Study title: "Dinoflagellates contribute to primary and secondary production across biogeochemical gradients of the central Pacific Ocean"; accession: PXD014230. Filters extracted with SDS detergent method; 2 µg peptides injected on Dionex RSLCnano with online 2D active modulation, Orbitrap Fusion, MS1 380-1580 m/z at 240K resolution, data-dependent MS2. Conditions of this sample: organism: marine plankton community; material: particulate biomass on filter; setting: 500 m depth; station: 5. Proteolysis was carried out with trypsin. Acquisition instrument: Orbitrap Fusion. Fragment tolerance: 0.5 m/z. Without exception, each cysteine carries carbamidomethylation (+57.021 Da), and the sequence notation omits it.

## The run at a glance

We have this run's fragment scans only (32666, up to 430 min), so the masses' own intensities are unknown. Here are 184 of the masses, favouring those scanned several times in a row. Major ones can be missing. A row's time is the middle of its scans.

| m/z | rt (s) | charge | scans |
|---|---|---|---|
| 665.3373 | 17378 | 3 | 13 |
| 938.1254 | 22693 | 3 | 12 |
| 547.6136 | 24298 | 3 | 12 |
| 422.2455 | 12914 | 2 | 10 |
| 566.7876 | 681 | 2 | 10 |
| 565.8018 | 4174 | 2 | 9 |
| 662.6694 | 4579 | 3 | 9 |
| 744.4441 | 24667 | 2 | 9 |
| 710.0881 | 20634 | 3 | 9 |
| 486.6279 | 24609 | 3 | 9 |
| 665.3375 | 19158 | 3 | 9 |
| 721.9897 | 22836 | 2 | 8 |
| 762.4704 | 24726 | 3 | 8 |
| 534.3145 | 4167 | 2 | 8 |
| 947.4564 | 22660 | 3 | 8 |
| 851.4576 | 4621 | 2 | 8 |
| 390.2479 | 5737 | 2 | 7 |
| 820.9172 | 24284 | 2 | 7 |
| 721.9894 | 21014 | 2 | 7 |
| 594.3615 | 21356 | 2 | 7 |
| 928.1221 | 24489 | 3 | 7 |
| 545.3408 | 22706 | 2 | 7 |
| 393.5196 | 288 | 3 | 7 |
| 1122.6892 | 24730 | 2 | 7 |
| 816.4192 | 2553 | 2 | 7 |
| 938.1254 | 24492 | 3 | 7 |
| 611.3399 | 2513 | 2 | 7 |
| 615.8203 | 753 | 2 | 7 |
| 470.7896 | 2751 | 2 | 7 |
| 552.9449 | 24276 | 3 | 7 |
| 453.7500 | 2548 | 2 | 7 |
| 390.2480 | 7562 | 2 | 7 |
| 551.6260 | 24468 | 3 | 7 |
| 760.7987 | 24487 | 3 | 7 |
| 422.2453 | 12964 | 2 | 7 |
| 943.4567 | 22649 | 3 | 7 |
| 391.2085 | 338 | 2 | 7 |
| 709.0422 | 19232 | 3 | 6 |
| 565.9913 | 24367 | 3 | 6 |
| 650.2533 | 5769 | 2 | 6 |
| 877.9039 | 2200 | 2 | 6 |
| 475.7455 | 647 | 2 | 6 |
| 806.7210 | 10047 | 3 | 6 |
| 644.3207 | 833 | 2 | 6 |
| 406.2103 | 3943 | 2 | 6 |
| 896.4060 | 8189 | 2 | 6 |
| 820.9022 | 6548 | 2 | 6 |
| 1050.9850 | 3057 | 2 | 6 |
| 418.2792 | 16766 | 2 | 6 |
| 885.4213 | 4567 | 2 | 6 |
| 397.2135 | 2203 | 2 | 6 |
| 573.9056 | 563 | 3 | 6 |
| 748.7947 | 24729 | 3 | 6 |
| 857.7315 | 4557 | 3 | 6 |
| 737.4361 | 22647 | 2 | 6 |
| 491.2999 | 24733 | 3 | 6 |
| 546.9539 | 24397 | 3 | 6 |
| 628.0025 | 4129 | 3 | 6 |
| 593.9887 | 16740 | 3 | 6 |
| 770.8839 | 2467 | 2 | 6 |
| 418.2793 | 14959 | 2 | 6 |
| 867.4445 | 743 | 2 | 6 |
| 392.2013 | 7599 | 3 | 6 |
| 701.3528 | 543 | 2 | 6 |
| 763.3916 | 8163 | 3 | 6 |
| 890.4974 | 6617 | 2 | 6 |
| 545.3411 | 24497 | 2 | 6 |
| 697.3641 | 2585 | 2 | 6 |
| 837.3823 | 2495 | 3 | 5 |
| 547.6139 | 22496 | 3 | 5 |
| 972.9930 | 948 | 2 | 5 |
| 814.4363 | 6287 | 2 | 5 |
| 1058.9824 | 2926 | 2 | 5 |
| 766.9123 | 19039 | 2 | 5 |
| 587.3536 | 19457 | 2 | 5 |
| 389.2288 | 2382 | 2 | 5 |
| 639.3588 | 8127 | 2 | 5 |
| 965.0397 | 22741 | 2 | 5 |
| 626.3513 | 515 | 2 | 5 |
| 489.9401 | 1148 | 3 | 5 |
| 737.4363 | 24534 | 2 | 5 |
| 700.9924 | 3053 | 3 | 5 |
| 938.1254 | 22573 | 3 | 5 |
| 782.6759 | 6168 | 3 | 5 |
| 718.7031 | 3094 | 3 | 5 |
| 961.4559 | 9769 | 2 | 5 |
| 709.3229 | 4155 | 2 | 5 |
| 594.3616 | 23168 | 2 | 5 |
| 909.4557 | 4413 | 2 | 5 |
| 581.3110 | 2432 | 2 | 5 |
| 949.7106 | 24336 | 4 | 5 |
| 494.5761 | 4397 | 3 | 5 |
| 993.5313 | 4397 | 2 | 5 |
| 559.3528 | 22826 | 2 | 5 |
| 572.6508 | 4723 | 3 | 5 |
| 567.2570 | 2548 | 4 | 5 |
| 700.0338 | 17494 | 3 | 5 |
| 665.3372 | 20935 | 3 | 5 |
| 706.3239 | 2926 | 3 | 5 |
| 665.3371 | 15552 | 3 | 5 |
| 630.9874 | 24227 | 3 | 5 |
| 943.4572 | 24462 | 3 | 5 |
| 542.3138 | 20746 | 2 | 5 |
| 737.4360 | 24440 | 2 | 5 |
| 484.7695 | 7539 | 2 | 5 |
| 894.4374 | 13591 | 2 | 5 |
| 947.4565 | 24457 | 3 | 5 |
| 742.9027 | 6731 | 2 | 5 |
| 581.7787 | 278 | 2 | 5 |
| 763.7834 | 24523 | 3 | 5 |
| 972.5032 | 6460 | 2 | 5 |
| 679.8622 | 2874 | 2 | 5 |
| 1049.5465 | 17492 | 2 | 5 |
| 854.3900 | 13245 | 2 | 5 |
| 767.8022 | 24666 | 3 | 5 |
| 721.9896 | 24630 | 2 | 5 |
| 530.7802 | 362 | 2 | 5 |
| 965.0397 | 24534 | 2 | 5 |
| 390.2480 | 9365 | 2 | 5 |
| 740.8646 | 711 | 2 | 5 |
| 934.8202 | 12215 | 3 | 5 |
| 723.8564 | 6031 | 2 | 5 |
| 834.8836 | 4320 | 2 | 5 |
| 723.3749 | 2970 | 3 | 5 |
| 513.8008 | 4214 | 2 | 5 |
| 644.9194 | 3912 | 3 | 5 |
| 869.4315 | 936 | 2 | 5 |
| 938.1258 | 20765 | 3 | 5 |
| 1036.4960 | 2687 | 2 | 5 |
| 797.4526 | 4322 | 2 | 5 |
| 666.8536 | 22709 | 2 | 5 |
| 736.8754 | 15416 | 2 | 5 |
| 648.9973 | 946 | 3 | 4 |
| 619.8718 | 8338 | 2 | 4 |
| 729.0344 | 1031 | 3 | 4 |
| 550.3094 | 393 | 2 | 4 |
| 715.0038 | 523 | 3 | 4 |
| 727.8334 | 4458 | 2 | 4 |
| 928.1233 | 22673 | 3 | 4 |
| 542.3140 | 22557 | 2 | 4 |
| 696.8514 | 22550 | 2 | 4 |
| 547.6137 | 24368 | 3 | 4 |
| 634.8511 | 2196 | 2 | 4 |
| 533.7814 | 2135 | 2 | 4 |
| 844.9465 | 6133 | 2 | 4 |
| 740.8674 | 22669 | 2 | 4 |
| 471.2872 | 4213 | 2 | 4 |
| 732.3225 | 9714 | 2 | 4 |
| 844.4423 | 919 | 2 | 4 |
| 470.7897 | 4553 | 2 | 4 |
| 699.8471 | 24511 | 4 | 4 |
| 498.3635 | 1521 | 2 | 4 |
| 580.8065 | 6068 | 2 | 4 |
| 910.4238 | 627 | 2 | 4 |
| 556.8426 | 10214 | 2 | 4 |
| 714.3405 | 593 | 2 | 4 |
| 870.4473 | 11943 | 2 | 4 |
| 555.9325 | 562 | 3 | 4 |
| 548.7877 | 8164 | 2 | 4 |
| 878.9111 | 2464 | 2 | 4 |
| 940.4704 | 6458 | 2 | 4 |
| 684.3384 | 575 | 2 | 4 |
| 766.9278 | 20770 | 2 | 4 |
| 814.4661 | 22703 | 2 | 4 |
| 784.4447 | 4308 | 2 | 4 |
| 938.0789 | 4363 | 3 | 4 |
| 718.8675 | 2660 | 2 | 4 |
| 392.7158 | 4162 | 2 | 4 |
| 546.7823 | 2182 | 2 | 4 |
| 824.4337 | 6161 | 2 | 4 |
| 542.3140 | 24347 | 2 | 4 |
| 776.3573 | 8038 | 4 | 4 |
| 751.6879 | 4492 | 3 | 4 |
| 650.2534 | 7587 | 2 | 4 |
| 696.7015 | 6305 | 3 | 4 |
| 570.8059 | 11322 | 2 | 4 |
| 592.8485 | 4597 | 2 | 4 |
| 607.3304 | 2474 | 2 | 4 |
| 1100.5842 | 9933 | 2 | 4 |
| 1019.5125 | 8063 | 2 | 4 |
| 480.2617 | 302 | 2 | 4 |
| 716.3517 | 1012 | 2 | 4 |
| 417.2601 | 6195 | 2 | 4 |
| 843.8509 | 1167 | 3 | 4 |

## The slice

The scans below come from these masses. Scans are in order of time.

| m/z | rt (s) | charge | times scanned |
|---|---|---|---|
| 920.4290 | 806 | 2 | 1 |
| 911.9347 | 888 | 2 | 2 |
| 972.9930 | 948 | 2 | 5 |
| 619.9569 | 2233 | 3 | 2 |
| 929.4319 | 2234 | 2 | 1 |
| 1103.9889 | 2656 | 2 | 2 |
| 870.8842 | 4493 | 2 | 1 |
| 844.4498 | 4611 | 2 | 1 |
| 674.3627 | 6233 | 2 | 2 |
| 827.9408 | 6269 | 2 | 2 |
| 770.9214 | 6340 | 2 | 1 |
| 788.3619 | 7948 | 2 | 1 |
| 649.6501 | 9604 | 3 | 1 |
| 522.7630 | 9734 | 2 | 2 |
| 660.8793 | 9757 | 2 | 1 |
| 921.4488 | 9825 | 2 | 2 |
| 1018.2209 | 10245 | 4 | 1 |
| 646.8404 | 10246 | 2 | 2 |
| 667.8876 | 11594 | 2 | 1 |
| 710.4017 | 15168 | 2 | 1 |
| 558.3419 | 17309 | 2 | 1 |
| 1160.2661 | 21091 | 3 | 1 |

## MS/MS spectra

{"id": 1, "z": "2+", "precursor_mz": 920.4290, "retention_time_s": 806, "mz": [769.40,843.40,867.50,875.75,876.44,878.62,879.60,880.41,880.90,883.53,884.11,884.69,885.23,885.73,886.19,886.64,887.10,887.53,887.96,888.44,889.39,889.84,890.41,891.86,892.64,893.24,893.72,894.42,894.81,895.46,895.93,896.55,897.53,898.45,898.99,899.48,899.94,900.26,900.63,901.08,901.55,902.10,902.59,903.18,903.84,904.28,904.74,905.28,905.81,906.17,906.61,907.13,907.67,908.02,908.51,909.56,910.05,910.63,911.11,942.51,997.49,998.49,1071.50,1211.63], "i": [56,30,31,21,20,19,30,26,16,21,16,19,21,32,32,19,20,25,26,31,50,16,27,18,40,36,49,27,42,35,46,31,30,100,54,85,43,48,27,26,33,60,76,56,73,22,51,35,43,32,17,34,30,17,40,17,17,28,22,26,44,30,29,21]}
Interpreted peaks:
769.40	y6
898.45	y7
997.49	y8
1211.63	y10
843.40	b8
942.51	b9
1071.50	b10
998.49	y8 M+1
Interpretation: GLDTELDVVEGM(+15.99)QFDR (prob. 50%)

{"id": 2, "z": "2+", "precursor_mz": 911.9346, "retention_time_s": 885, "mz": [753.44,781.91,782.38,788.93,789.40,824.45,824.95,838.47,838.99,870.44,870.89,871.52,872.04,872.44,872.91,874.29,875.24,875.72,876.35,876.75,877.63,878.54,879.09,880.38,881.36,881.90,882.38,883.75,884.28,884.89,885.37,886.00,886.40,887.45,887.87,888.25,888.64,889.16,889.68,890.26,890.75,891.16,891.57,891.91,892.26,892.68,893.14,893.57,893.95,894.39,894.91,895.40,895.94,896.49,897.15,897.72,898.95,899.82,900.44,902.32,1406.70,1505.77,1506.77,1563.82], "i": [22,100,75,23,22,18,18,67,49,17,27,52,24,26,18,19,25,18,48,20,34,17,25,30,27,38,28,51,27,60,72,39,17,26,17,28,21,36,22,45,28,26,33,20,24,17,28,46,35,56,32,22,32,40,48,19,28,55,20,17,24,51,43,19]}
Interpreted peaks:
838.47	y7
870.44	b8
1406.70	b12
1505.77	b13
1506.77	b13 M+1
Interpretation: EDLAALEKDYEEVGIE (prob. 30%)

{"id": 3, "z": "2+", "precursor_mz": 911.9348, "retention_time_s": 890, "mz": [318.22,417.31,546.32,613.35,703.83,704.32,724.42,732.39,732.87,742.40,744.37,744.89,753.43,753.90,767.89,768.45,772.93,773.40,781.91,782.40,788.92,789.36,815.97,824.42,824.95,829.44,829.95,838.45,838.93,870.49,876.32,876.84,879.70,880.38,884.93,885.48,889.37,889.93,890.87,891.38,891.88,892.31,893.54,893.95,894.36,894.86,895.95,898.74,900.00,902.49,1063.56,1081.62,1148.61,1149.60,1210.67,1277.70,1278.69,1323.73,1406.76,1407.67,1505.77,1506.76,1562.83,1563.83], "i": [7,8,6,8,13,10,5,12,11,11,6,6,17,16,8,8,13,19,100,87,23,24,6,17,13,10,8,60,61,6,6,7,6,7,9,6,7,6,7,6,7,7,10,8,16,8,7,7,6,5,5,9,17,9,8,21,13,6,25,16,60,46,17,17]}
Interpreted peaks:
318.22	y3
417.31	y4
546.32	y5
838.45	y7
1081.62	y9
1210.67	y10
1323.73	y11
613.35	b6
742.40	b7
870.49	b8
1148.61	b10
1277.70	b11
1406.76	b12
1505.77	b13
753.43	b13 2+
1562.83	b14
781.91	b14 2+
1063.56	y9-H2O
724.42	b7-H2O
1149.60	b10 M+1
1278.69	b11 M+1
1407.67	b12 M+1
1506.76	b13 M+1
1563.83	b14 M+1
Interpretation: EDLAALEKDYEEVGIE (prob. 99%)

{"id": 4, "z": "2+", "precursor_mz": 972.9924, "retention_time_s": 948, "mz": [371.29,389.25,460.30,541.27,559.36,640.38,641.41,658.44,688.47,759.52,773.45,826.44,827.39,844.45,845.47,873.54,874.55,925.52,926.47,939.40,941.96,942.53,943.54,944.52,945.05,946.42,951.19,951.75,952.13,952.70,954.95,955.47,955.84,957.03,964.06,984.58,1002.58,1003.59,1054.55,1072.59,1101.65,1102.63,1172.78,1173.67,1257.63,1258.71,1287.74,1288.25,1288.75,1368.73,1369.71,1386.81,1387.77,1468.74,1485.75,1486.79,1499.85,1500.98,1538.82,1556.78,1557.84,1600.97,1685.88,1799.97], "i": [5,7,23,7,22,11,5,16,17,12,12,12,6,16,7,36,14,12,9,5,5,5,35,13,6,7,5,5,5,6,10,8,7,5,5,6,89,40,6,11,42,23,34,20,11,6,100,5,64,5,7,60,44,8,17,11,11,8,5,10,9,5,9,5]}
Interpreted peaks:
389.25	y3
460.30	y4
688.47	y6
759.52	y7
873.54	y8
1002.58	y9
1101.65	y10
1172.78	y11
1287.74	y12
1386.81	y13
1499.85	y14
1600.97	y15
658.44	b6
773.45	b7
844.45	b8
943.54	b9
1072.59	b10
1257.63	b12
1485.75	b14
1556.78	b15
1685.88	b16
371.29	y3-H2O
984.58	y9-H2O
541.27	b5-H2O
640.38	b6-H2O
826.44	b8-H2O
925.52	b9-H2O
1054.55	b10-H2O
1468.74	b14-NH3
1538.82	b15-H2O
559.36	b5 or y5
964.06	p-H2O 2+
845.47	b8 M+1
874.55	y8 M+1
944.52	b9 M+1
1003.59	y9 M+1
1102.63	y10 M+1
1173.67	y11 M+1
1258.71	b12 M+1
1387.77	y13 M+1
1486.79	b14 M+1
1500.98	y14 M+1
1557.84	b15 M+1
Interpretation: TQDTLVDAVENAEVAEIK (prob. 99%)

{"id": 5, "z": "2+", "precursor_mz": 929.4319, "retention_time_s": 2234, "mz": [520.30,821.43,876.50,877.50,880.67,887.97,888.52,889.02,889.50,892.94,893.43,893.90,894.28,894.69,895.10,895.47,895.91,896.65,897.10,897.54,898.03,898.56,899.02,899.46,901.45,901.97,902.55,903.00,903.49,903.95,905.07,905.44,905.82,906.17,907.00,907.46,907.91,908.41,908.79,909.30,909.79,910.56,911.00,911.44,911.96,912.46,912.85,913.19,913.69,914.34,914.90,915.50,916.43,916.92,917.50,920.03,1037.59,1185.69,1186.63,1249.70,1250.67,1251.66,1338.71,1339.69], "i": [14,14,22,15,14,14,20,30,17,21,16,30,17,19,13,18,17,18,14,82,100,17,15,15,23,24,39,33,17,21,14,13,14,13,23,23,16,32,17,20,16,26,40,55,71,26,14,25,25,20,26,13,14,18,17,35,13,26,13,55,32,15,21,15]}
Interpreted peaks:
520.30	y4
908.41	y8
1249.70	y11
1338.71	b12
821.43	y7 or b7
1037.59	y9 or b9
920.03	p-H2O 2+
1250.67	y11 M+1
1339.69	b12 M+1
Interpretation: FFADKPDESTLSPEM(+15.99)K (prob. 90%)

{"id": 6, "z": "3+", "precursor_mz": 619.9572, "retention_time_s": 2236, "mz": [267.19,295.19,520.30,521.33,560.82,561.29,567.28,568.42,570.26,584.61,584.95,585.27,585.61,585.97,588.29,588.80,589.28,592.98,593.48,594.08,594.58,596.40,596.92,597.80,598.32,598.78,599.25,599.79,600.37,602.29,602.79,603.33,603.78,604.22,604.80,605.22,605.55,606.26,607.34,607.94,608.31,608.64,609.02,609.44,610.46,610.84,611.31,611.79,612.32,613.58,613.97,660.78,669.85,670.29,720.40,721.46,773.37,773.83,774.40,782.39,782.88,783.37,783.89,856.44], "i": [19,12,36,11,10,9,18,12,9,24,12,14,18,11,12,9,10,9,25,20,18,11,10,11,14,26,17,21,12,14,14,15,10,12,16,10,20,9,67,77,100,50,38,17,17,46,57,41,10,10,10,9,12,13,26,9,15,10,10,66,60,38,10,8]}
Interpreted peaks:
520.30	y4
607.34	y5
720.40	y6
782.39	y14 2+
295.19	b2
669.85	b12 2+
267.19	a2
521.33	y4 M+1
721.46	y6 M+1
Interpretation: FFADKPDESTLSPEM(+15.99)K (prob. 90%)

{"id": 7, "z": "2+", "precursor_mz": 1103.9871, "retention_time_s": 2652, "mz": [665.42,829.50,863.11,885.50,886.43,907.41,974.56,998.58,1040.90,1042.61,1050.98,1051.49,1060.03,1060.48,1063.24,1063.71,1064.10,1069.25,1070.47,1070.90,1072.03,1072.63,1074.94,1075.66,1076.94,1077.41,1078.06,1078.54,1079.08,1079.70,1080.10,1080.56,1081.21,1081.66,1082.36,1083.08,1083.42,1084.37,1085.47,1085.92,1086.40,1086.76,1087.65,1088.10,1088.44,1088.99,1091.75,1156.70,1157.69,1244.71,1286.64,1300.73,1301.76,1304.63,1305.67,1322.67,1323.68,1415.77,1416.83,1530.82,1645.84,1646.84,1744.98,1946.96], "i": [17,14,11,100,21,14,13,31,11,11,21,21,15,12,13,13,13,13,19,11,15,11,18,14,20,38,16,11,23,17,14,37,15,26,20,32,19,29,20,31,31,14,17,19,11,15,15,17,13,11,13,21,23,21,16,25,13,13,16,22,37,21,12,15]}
Interpreted peaks:
665.42	y5
885.50	y7
998.58	y8
1156.70	y10
1300.73	y12
1415.77	y13
1530.82	y14
1645.84	y15
1744.98	y16
1946.96	y18
907.41	b8
1051.49	b10
1322.67	b13
1304.63	b13-H2O
886.43	y7 M+1
1157.69	y10 M+1
1305.67	b13-H2O M+1
1323.68	b13 M+1
1646.84	y15 M+1
Interpretation: M(+15.99)ISDVDDDGSGTIGYEEFLK (prob. 99%)

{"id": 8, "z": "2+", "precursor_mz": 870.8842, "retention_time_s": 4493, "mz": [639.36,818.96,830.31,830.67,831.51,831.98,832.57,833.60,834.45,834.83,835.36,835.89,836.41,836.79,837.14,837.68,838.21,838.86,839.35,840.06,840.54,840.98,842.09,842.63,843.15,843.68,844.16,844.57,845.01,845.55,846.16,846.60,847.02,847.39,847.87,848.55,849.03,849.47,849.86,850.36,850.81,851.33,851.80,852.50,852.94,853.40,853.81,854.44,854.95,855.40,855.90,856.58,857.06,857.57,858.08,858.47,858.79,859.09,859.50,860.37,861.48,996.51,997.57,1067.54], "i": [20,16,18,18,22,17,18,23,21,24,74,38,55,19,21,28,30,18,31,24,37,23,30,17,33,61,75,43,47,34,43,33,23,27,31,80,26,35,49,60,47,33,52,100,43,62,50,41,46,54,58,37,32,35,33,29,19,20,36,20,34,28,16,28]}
Interpreted peaks:
639.36	y5
996.51	y8
1067.54	y9
997.57	y8 M+1
Interpretation: SIAECLADEIM(+15.99)NCAK (prob. 90%)

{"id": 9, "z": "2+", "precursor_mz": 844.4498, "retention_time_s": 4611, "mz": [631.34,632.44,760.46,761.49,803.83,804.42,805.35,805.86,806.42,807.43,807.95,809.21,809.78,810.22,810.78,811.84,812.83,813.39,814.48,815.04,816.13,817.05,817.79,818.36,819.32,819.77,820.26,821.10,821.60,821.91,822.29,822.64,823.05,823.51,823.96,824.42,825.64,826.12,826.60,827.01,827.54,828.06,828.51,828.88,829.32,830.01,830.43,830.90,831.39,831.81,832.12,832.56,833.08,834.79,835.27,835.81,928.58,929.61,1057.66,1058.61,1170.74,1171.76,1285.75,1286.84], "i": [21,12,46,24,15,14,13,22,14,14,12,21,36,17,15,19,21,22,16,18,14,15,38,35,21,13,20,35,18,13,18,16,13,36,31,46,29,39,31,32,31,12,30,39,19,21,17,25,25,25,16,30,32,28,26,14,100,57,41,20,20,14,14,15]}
Interpreted peaks:
831.39	y7
928.58	y8
1057.66	y9
760.46	b7
631.34	y5 or b6
1170.74	y10 or b11
1285.75	y11 or b12
761.49	b7 M+1
929.61	y8 M+1
1058.61	y9 M+1
Interpretation: GVFVDLEPTVIDEVR (prob. 99%)

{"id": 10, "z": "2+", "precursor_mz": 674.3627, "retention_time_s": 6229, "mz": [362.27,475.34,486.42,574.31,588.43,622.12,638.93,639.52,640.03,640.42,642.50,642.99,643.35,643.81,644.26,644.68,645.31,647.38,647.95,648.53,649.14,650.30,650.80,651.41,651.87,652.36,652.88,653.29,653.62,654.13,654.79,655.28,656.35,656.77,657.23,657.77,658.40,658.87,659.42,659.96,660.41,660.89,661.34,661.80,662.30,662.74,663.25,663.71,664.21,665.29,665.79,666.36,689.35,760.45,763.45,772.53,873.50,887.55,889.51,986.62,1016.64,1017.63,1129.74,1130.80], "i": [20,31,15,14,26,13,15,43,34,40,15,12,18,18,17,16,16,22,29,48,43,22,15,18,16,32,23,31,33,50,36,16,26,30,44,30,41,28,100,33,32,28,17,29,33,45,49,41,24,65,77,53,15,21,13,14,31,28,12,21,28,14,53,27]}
Interpreted peaks:
362.27	y4
475.34	y5
588.43	y6
659.42	y7
772.53	y8
887.55	y9
1016.64	y10
1129.74	y11
638.93	y12 2+
689.35	b6
760.45	b7
873.50	b8
986.62	b9
642.50	y7-NH3
665.79	p-H2O 2+
1017.63	y10 M+1
1130.80	y11 M+1
Interpretation: AM(+15.99)LEDLAILTGGK (prob. 50%) or AM(+15.99)LEDIAILTGGK (prob. 50%)
These differ only by I and L, which have the same mass.

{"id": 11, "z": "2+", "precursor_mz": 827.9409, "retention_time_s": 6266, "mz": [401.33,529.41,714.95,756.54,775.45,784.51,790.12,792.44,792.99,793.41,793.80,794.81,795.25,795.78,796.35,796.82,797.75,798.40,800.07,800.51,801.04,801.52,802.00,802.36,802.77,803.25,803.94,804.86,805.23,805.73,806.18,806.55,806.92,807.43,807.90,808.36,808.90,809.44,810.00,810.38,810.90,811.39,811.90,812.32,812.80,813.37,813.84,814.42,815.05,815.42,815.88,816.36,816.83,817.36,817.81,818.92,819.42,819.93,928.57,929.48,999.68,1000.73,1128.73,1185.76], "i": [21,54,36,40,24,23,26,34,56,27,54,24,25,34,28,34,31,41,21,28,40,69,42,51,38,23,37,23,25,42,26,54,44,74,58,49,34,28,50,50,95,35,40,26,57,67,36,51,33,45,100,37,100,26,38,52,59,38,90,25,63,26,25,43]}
Interpreted peaks:
401.33	y3
756.54	y7
928.57	y9
999.68	y10
1128.73	y11
1185.76	y12
714.95	y14 2+
784.51	b8
819.42	p-H2O 2+
929.48	y9 M+1
1000.73	y10 M+1
Interpretation: LLDQGEAGDNAGLLLR (prob. 90%)

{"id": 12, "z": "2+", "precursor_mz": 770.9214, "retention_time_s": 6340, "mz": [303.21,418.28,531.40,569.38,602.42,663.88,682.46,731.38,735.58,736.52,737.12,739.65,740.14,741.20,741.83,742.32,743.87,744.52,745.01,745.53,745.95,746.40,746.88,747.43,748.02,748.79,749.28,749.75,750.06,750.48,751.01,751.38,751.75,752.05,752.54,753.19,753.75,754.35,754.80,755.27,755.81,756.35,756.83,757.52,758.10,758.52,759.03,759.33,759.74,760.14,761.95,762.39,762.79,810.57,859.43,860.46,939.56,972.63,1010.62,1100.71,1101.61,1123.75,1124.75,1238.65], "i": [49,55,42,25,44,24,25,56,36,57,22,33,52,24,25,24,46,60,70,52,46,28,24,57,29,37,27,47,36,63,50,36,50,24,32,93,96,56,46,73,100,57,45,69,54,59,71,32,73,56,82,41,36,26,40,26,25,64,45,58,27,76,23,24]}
Interpreted peaks:
303.21	y2
418.28	y3
531.40	y4
602.42	y5
731.38	y6
859.43	y7
972.63	y8
1100.71	y9
569.38	b5
682.46	b6
810.57	b7
939.56	b8
1010.62	b9
1123.75	b10
1238.65	b11
761.95	p-H2O 2+
860.46	y7 M+1
1101.61	y9 M+1
1124.75	b10 M+1
Interpretation: LDVIQLQEALDQR (prob. 99%)

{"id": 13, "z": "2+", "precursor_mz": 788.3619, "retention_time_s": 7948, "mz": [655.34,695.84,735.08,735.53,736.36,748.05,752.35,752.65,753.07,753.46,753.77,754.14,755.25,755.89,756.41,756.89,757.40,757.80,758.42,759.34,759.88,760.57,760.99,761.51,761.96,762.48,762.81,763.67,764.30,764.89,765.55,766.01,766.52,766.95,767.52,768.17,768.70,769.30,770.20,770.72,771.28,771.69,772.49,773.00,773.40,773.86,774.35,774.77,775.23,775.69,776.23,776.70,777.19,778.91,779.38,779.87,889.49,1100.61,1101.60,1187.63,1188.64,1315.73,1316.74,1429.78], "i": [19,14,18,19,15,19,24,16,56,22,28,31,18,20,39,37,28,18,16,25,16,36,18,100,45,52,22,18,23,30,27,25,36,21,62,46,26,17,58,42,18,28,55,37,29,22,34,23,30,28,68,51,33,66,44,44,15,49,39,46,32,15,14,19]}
Interpreted peaks:
655.34	y5
889.49	y7
1100.61	y9
1187.63	y10
1315.73	y11
774.35	b7
1429.78	b12
756.41	b7-H2O
779.38	p-H2O 2+
1101.60	y9 M+1
1188.64	y10 M+1
1316.74	y11 M+1
Interpretation: M(+15.99)IQSPNSFFM(+15.99)DVK (prob. 90%)

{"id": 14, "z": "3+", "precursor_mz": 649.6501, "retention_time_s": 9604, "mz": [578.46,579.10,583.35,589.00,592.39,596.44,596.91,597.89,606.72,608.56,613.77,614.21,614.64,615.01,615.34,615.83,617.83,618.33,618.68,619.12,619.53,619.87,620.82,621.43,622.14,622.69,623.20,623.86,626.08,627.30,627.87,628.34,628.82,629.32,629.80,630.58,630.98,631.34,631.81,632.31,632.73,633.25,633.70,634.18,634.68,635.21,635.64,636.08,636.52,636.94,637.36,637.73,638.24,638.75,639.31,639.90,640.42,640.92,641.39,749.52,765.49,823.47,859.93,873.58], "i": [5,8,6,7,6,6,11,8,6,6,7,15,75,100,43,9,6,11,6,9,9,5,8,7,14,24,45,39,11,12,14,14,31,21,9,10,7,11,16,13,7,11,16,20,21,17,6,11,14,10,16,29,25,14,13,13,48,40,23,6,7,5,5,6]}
Interpreted peaks: nothing assigned
Interpretation: unknown

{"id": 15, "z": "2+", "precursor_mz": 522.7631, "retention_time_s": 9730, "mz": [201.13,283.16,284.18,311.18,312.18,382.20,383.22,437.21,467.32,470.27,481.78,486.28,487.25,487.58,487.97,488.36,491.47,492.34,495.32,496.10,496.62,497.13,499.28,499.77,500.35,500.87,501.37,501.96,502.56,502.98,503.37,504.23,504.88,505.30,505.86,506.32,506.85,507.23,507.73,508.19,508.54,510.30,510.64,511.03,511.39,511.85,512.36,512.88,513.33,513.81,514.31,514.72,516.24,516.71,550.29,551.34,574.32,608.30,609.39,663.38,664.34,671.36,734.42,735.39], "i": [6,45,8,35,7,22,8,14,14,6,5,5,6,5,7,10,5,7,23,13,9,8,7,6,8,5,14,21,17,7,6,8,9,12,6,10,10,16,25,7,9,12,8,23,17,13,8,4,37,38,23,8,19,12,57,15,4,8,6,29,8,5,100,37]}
Interpreted peaks:
437.21	y3
550.29	y4
663.38	y5
734.42	y6
311.18	b2
382.20	b3
495.32	b4
608.30	b5
283.16	a2
467.32	a4
513.81	p-H2O 2+
383.22	b3 M+1
551.34	y4 M+1
664.34	y5 M+1
735.39	y6 M+1
Interpretation: YFAILM(+15.99)DR (prob. 98%)

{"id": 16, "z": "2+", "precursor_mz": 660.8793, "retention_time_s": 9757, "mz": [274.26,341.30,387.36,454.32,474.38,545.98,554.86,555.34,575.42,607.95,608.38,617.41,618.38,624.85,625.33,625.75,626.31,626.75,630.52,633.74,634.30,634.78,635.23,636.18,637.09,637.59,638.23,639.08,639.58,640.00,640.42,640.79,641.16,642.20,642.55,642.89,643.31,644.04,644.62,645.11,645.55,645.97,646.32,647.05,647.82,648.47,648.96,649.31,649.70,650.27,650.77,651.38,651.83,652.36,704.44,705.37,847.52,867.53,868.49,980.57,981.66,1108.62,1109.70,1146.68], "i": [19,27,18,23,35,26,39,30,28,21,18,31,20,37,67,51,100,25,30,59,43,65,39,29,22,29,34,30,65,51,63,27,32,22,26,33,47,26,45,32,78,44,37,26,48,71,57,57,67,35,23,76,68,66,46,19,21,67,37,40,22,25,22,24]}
Interpreted peaks:
274.26	y2
387.36	y3
474.38	y4
575.42	y5
704.44	y6
867.53	y7
980.57	y8
1108.62	y9
554.86	y9 2+
341.30	b3
454.32	b4
617.41	b5
847.52	b7
1146.68	b10
545.98	y9-H2O 2+
651.83	p-H2O 2+
705.37	y6 M+1
868.49	y7 M+1
981.66	y8 M+1
1109.70	y9 M+1
Interpretation: LVQLYETSLVR (prob. 85%)

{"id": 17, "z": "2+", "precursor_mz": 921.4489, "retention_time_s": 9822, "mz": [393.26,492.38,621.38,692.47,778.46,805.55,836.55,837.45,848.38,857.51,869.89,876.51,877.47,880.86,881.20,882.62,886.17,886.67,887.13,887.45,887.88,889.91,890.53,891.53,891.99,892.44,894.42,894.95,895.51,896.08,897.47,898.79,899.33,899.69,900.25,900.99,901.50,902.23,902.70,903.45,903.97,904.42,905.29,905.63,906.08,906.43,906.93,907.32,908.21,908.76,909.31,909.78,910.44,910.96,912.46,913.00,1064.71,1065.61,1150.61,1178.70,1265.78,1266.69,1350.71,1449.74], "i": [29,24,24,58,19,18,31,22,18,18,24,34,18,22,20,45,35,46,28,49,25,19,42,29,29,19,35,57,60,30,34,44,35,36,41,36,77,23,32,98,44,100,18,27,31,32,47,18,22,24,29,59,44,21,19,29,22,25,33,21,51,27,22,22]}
Interpreted peaks:
393.26	y3
492.38	y4
621.38	y5
692.47	y6
805.55	y7
876.51	y8
1064.71	y10
1178.70	y11
1265.78	y12
836.55	y15 2+
886.17	y16 2+
778.46	b7
1150.61	b11
1350.71	b13
1449.74	b14
848.38	b8-NH3
912.46	p-H2O 2+
877.47	y8 M+1
1266.69	y12 M+1
Interpretation: AVCM(+15.99)VSNSTAIAEVFAR (prob. 99%)

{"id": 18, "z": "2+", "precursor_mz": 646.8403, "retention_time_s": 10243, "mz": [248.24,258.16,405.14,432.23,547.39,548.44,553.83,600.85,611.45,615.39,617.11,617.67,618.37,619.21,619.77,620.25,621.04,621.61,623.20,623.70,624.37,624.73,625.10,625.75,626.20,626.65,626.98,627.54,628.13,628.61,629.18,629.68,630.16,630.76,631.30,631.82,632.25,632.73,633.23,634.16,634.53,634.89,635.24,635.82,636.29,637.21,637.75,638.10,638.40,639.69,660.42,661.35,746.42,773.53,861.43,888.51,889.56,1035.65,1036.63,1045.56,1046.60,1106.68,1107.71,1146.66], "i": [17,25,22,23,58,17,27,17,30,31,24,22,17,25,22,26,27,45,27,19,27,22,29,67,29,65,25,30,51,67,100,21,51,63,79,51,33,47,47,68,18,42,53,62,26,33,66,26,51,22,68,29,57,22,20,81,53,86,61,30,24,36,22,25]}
Interpreted peaks:
248.24	y2
432.23	y4
547.39	y5
660.42	y6
773.53	y7
888.51	y8
1035.65	y9
1106.68	y10
553.83	y10 2+
258.16	b3
405.14	b4
633.23	b6
746.42	b7
861.43	b8
1045.56	b10
1146.66	b11
637.75	p-H2O 2+
548.44	y5 M+1
661.35	y6 M+1
889.56	y8 M+1
1036.63	y9 M+1
1046.60	b10 M+1
1107.71	y10 M+1
Interpretation: DAAFDLLDAITK (prob. 99%)

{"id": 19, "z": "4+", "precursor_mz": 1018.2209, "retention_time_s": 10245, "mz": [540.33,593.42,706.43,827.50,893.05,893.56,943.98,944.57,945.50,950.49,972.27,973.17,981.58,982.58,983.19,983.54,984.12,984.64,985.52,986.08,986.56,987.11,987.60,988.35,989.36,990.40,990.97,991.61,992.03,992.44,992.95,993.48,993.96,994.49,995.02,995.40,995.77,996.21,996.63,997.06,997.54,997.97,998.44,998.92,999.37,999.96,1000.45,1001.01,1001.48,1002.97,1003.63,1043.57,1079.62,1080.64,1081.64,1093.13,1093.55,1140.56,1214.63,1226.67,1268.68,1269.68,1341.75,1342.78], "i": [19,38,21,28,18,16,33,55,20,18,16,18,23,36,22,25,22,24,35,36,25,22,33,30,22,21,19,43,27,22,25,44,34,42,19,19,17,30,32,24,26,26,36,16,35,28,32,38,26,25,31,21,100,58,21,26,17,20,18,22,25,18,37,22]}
Interpreted peaks:
593.42	y5
706.43	y6
982.58	y8
1079.62	y9
540.33	y9 2+
1226.67	y10
1341.75	y11
985.52	y18 2+
827.50	b8
1140.56	b11
1268.68	b12
993.48	b18 2+
1080.64	y9 M+1
1269.68	b12 M+1
1342.78	y11 M+1
Interpretation: SLGQNPTEAELQDM(+15.99)INEVDADGNGTIDFPEFLSLM(+15.99)AR (prob. 90%)

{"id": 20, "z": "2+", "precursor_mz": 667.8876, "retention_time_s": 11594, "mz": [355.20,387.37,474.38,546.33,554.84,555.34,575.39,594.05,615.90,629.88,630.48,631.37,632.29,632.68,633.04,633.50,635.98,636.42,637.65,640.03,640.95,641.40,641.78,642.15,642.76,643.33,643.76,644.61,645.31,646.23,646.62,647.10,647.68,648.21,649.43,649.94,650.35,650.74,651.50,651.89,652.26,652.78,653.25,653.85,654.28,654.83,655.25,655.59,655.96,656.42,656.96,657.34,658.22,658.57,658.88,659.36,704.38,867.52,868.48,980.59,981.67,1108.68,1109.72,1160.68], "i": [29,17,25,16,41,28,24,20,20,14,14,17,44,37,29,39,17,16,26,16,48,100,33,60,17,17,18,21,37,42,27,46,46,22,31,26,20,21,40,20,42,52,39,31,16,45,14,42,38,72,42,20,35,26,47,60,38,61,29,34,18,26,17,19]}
Interpreted peaks:
387.37	y3
474.38	y4
575.39	y5
704.38	y6
867.52	y7
980.59	y8
1108.68	y9
554.84	y9 2+
355.20	b3
631.37	b5
1160.68	b10
658.88	p-H2O 2+
868.48	y7 M+1
981.67	y8 M+1
1109.72	y9 M+1
Interpretation: IIQLYETSIVR (prob. 99%)

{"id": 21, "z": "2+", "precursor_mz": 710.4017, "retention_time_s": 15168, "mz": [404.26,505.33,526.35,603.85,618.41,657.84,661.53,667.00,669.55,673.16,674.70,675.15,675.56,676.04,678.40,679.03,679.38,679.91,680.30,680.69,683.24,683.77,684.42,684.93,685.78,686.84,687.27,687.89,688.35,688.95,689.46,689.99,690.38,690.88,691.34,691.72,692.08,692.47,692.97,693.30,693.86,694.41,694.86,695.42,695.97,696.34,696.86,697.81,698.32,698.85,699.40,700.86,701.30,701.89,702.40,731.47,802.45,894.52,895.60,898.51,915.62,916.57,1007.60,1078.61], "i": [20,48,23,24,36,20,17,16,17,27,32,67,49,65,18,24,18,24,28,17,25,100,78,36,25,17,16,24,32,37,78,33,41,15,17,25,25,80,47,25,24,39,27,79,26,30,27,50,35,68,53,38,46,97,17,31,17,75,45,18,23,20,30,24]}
Interpreted peaks:
404.26	y4
505.33	y5
618.41	y6
731.47	y7
894.52	y8
1007.60	y9
1078.61	y10
603.85	y11 2+
526.35	b5
689.46	b6
802.45	b7
915.62	b8
898.51	b8-NH3
701.30	p-H2O 2+
895.60	y8 M+1
Interpretation: VNQALYLLTTGAR (prob. 99%)

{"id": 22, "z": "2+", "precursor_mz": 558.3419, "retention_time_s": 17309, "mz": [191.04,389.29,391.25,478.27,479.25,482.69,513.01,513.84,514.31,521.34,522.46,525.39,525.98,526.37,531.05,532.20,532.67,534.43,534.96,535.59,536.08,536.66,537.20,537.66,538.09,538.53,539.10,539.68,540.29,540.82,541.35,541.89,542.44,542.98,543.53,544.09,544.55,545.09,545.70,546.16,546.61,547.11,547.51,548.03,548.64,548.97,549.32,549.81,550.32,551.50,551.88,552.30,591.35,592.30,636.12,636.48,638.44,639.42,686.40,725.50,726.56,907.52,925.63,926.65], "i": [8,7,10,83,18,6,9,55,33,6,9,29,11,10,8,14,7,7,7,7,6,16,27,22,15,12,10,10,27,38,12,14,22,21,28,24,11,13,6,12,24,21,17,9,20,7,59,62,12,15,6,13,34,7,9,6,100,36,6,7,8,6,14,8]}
Interpreted peaks:
191.04	y2
391.25	y4
478.27	y5
591.35	y6
525.39	b5
638.44	b6
725.50	b7
925.63	b9
907.52	b9-H2O
549.81	p-H2O 2+
479.25	y5 M+1
592.30	y6 M+1
639.42	b6 M+1
926.65	b9 M+1
Interpretation: LIAQVISSLTA (prob. 30%)

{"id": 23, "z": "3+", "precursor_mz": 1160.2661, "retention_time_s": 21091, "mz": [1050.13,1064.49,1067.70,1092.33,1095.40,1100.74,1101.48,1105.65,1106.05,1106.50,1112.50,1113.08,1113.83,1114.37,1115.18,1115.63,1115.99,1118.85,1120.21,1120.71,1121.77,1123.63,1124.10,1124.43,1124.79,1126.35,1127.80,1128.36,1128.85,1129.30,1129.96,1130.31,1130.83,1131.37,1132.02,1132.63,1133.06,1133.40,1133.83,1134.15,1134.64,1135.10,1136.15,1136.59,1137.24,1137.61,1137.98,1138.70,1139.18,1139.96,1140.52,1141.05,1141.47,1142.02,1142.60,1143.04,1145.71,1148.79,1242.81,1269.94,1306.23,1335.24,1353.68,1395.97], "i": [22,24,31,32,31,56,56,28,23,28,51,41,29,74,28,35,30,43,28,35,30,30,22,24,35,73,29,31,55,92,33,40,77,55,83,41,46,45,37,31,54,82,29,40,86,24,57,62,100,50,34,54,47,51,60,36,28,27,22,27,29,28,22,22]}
Interpreted peaks: nothing assigned
Interpretation: not identified

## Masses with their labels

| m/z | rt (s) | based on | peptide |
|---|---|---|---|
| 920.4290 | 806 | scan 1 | GLDTELDVVEGM(+15.99)QFDR (only a guess) |
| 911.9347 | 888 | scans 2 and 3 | EDLAALEKDYEEVGIE |
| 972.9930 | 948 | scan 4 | TQDTLVDAVENAEVAEIK |
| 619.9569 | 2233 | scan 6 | FFADKPDESTLSPEM(+15.99)K |
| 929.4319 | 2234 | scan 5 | FFADKPDESTLSPEM(+15.99)K |
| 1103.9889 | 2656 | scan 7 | M(+15.99)ISDVDDDGSGTIGYEEFLK |
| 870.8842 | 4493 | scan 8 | SIAECLADEIM(+15.99)NCAK |
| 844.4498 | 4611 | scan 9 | GVFVDLEPTVIDEVR |
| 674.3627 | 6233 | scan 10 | AM(+15.99)LEDLAILTGGK (I or L uncertain) |
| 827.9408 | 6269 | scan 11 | LLDQGEAGDNAGLLLR |
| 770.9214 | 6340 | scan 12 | LDVIQLQEALDQR |
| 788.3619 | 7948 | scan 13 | M(+15.99)IQSPNSFFM(+15.99)DVK |
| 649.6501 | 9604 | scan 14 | unknown |
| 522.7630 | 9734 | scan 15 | YFAILM(+15.99)DR |
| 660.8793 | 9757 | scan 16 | LVQLYETSLVR |
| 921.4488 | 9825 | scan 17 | AVCM(+15.99)VSNSTAIAEVFAR |
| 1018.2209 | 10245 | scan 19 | SLGQNPTEAELQDM(+15.99)INEVDADGNGTIDFPEFLSLM(+15.99)AR |
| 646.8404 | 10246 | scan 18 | DAAFDLLDAITK |
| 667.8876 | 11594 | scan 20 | IIQLYETSIVR |
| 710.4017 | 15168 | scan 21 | VNQALYLLTTGAR |
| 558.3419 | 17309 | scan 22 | LIAQVISSLTA (only a guess) |
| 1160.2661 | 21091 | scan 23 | unknown |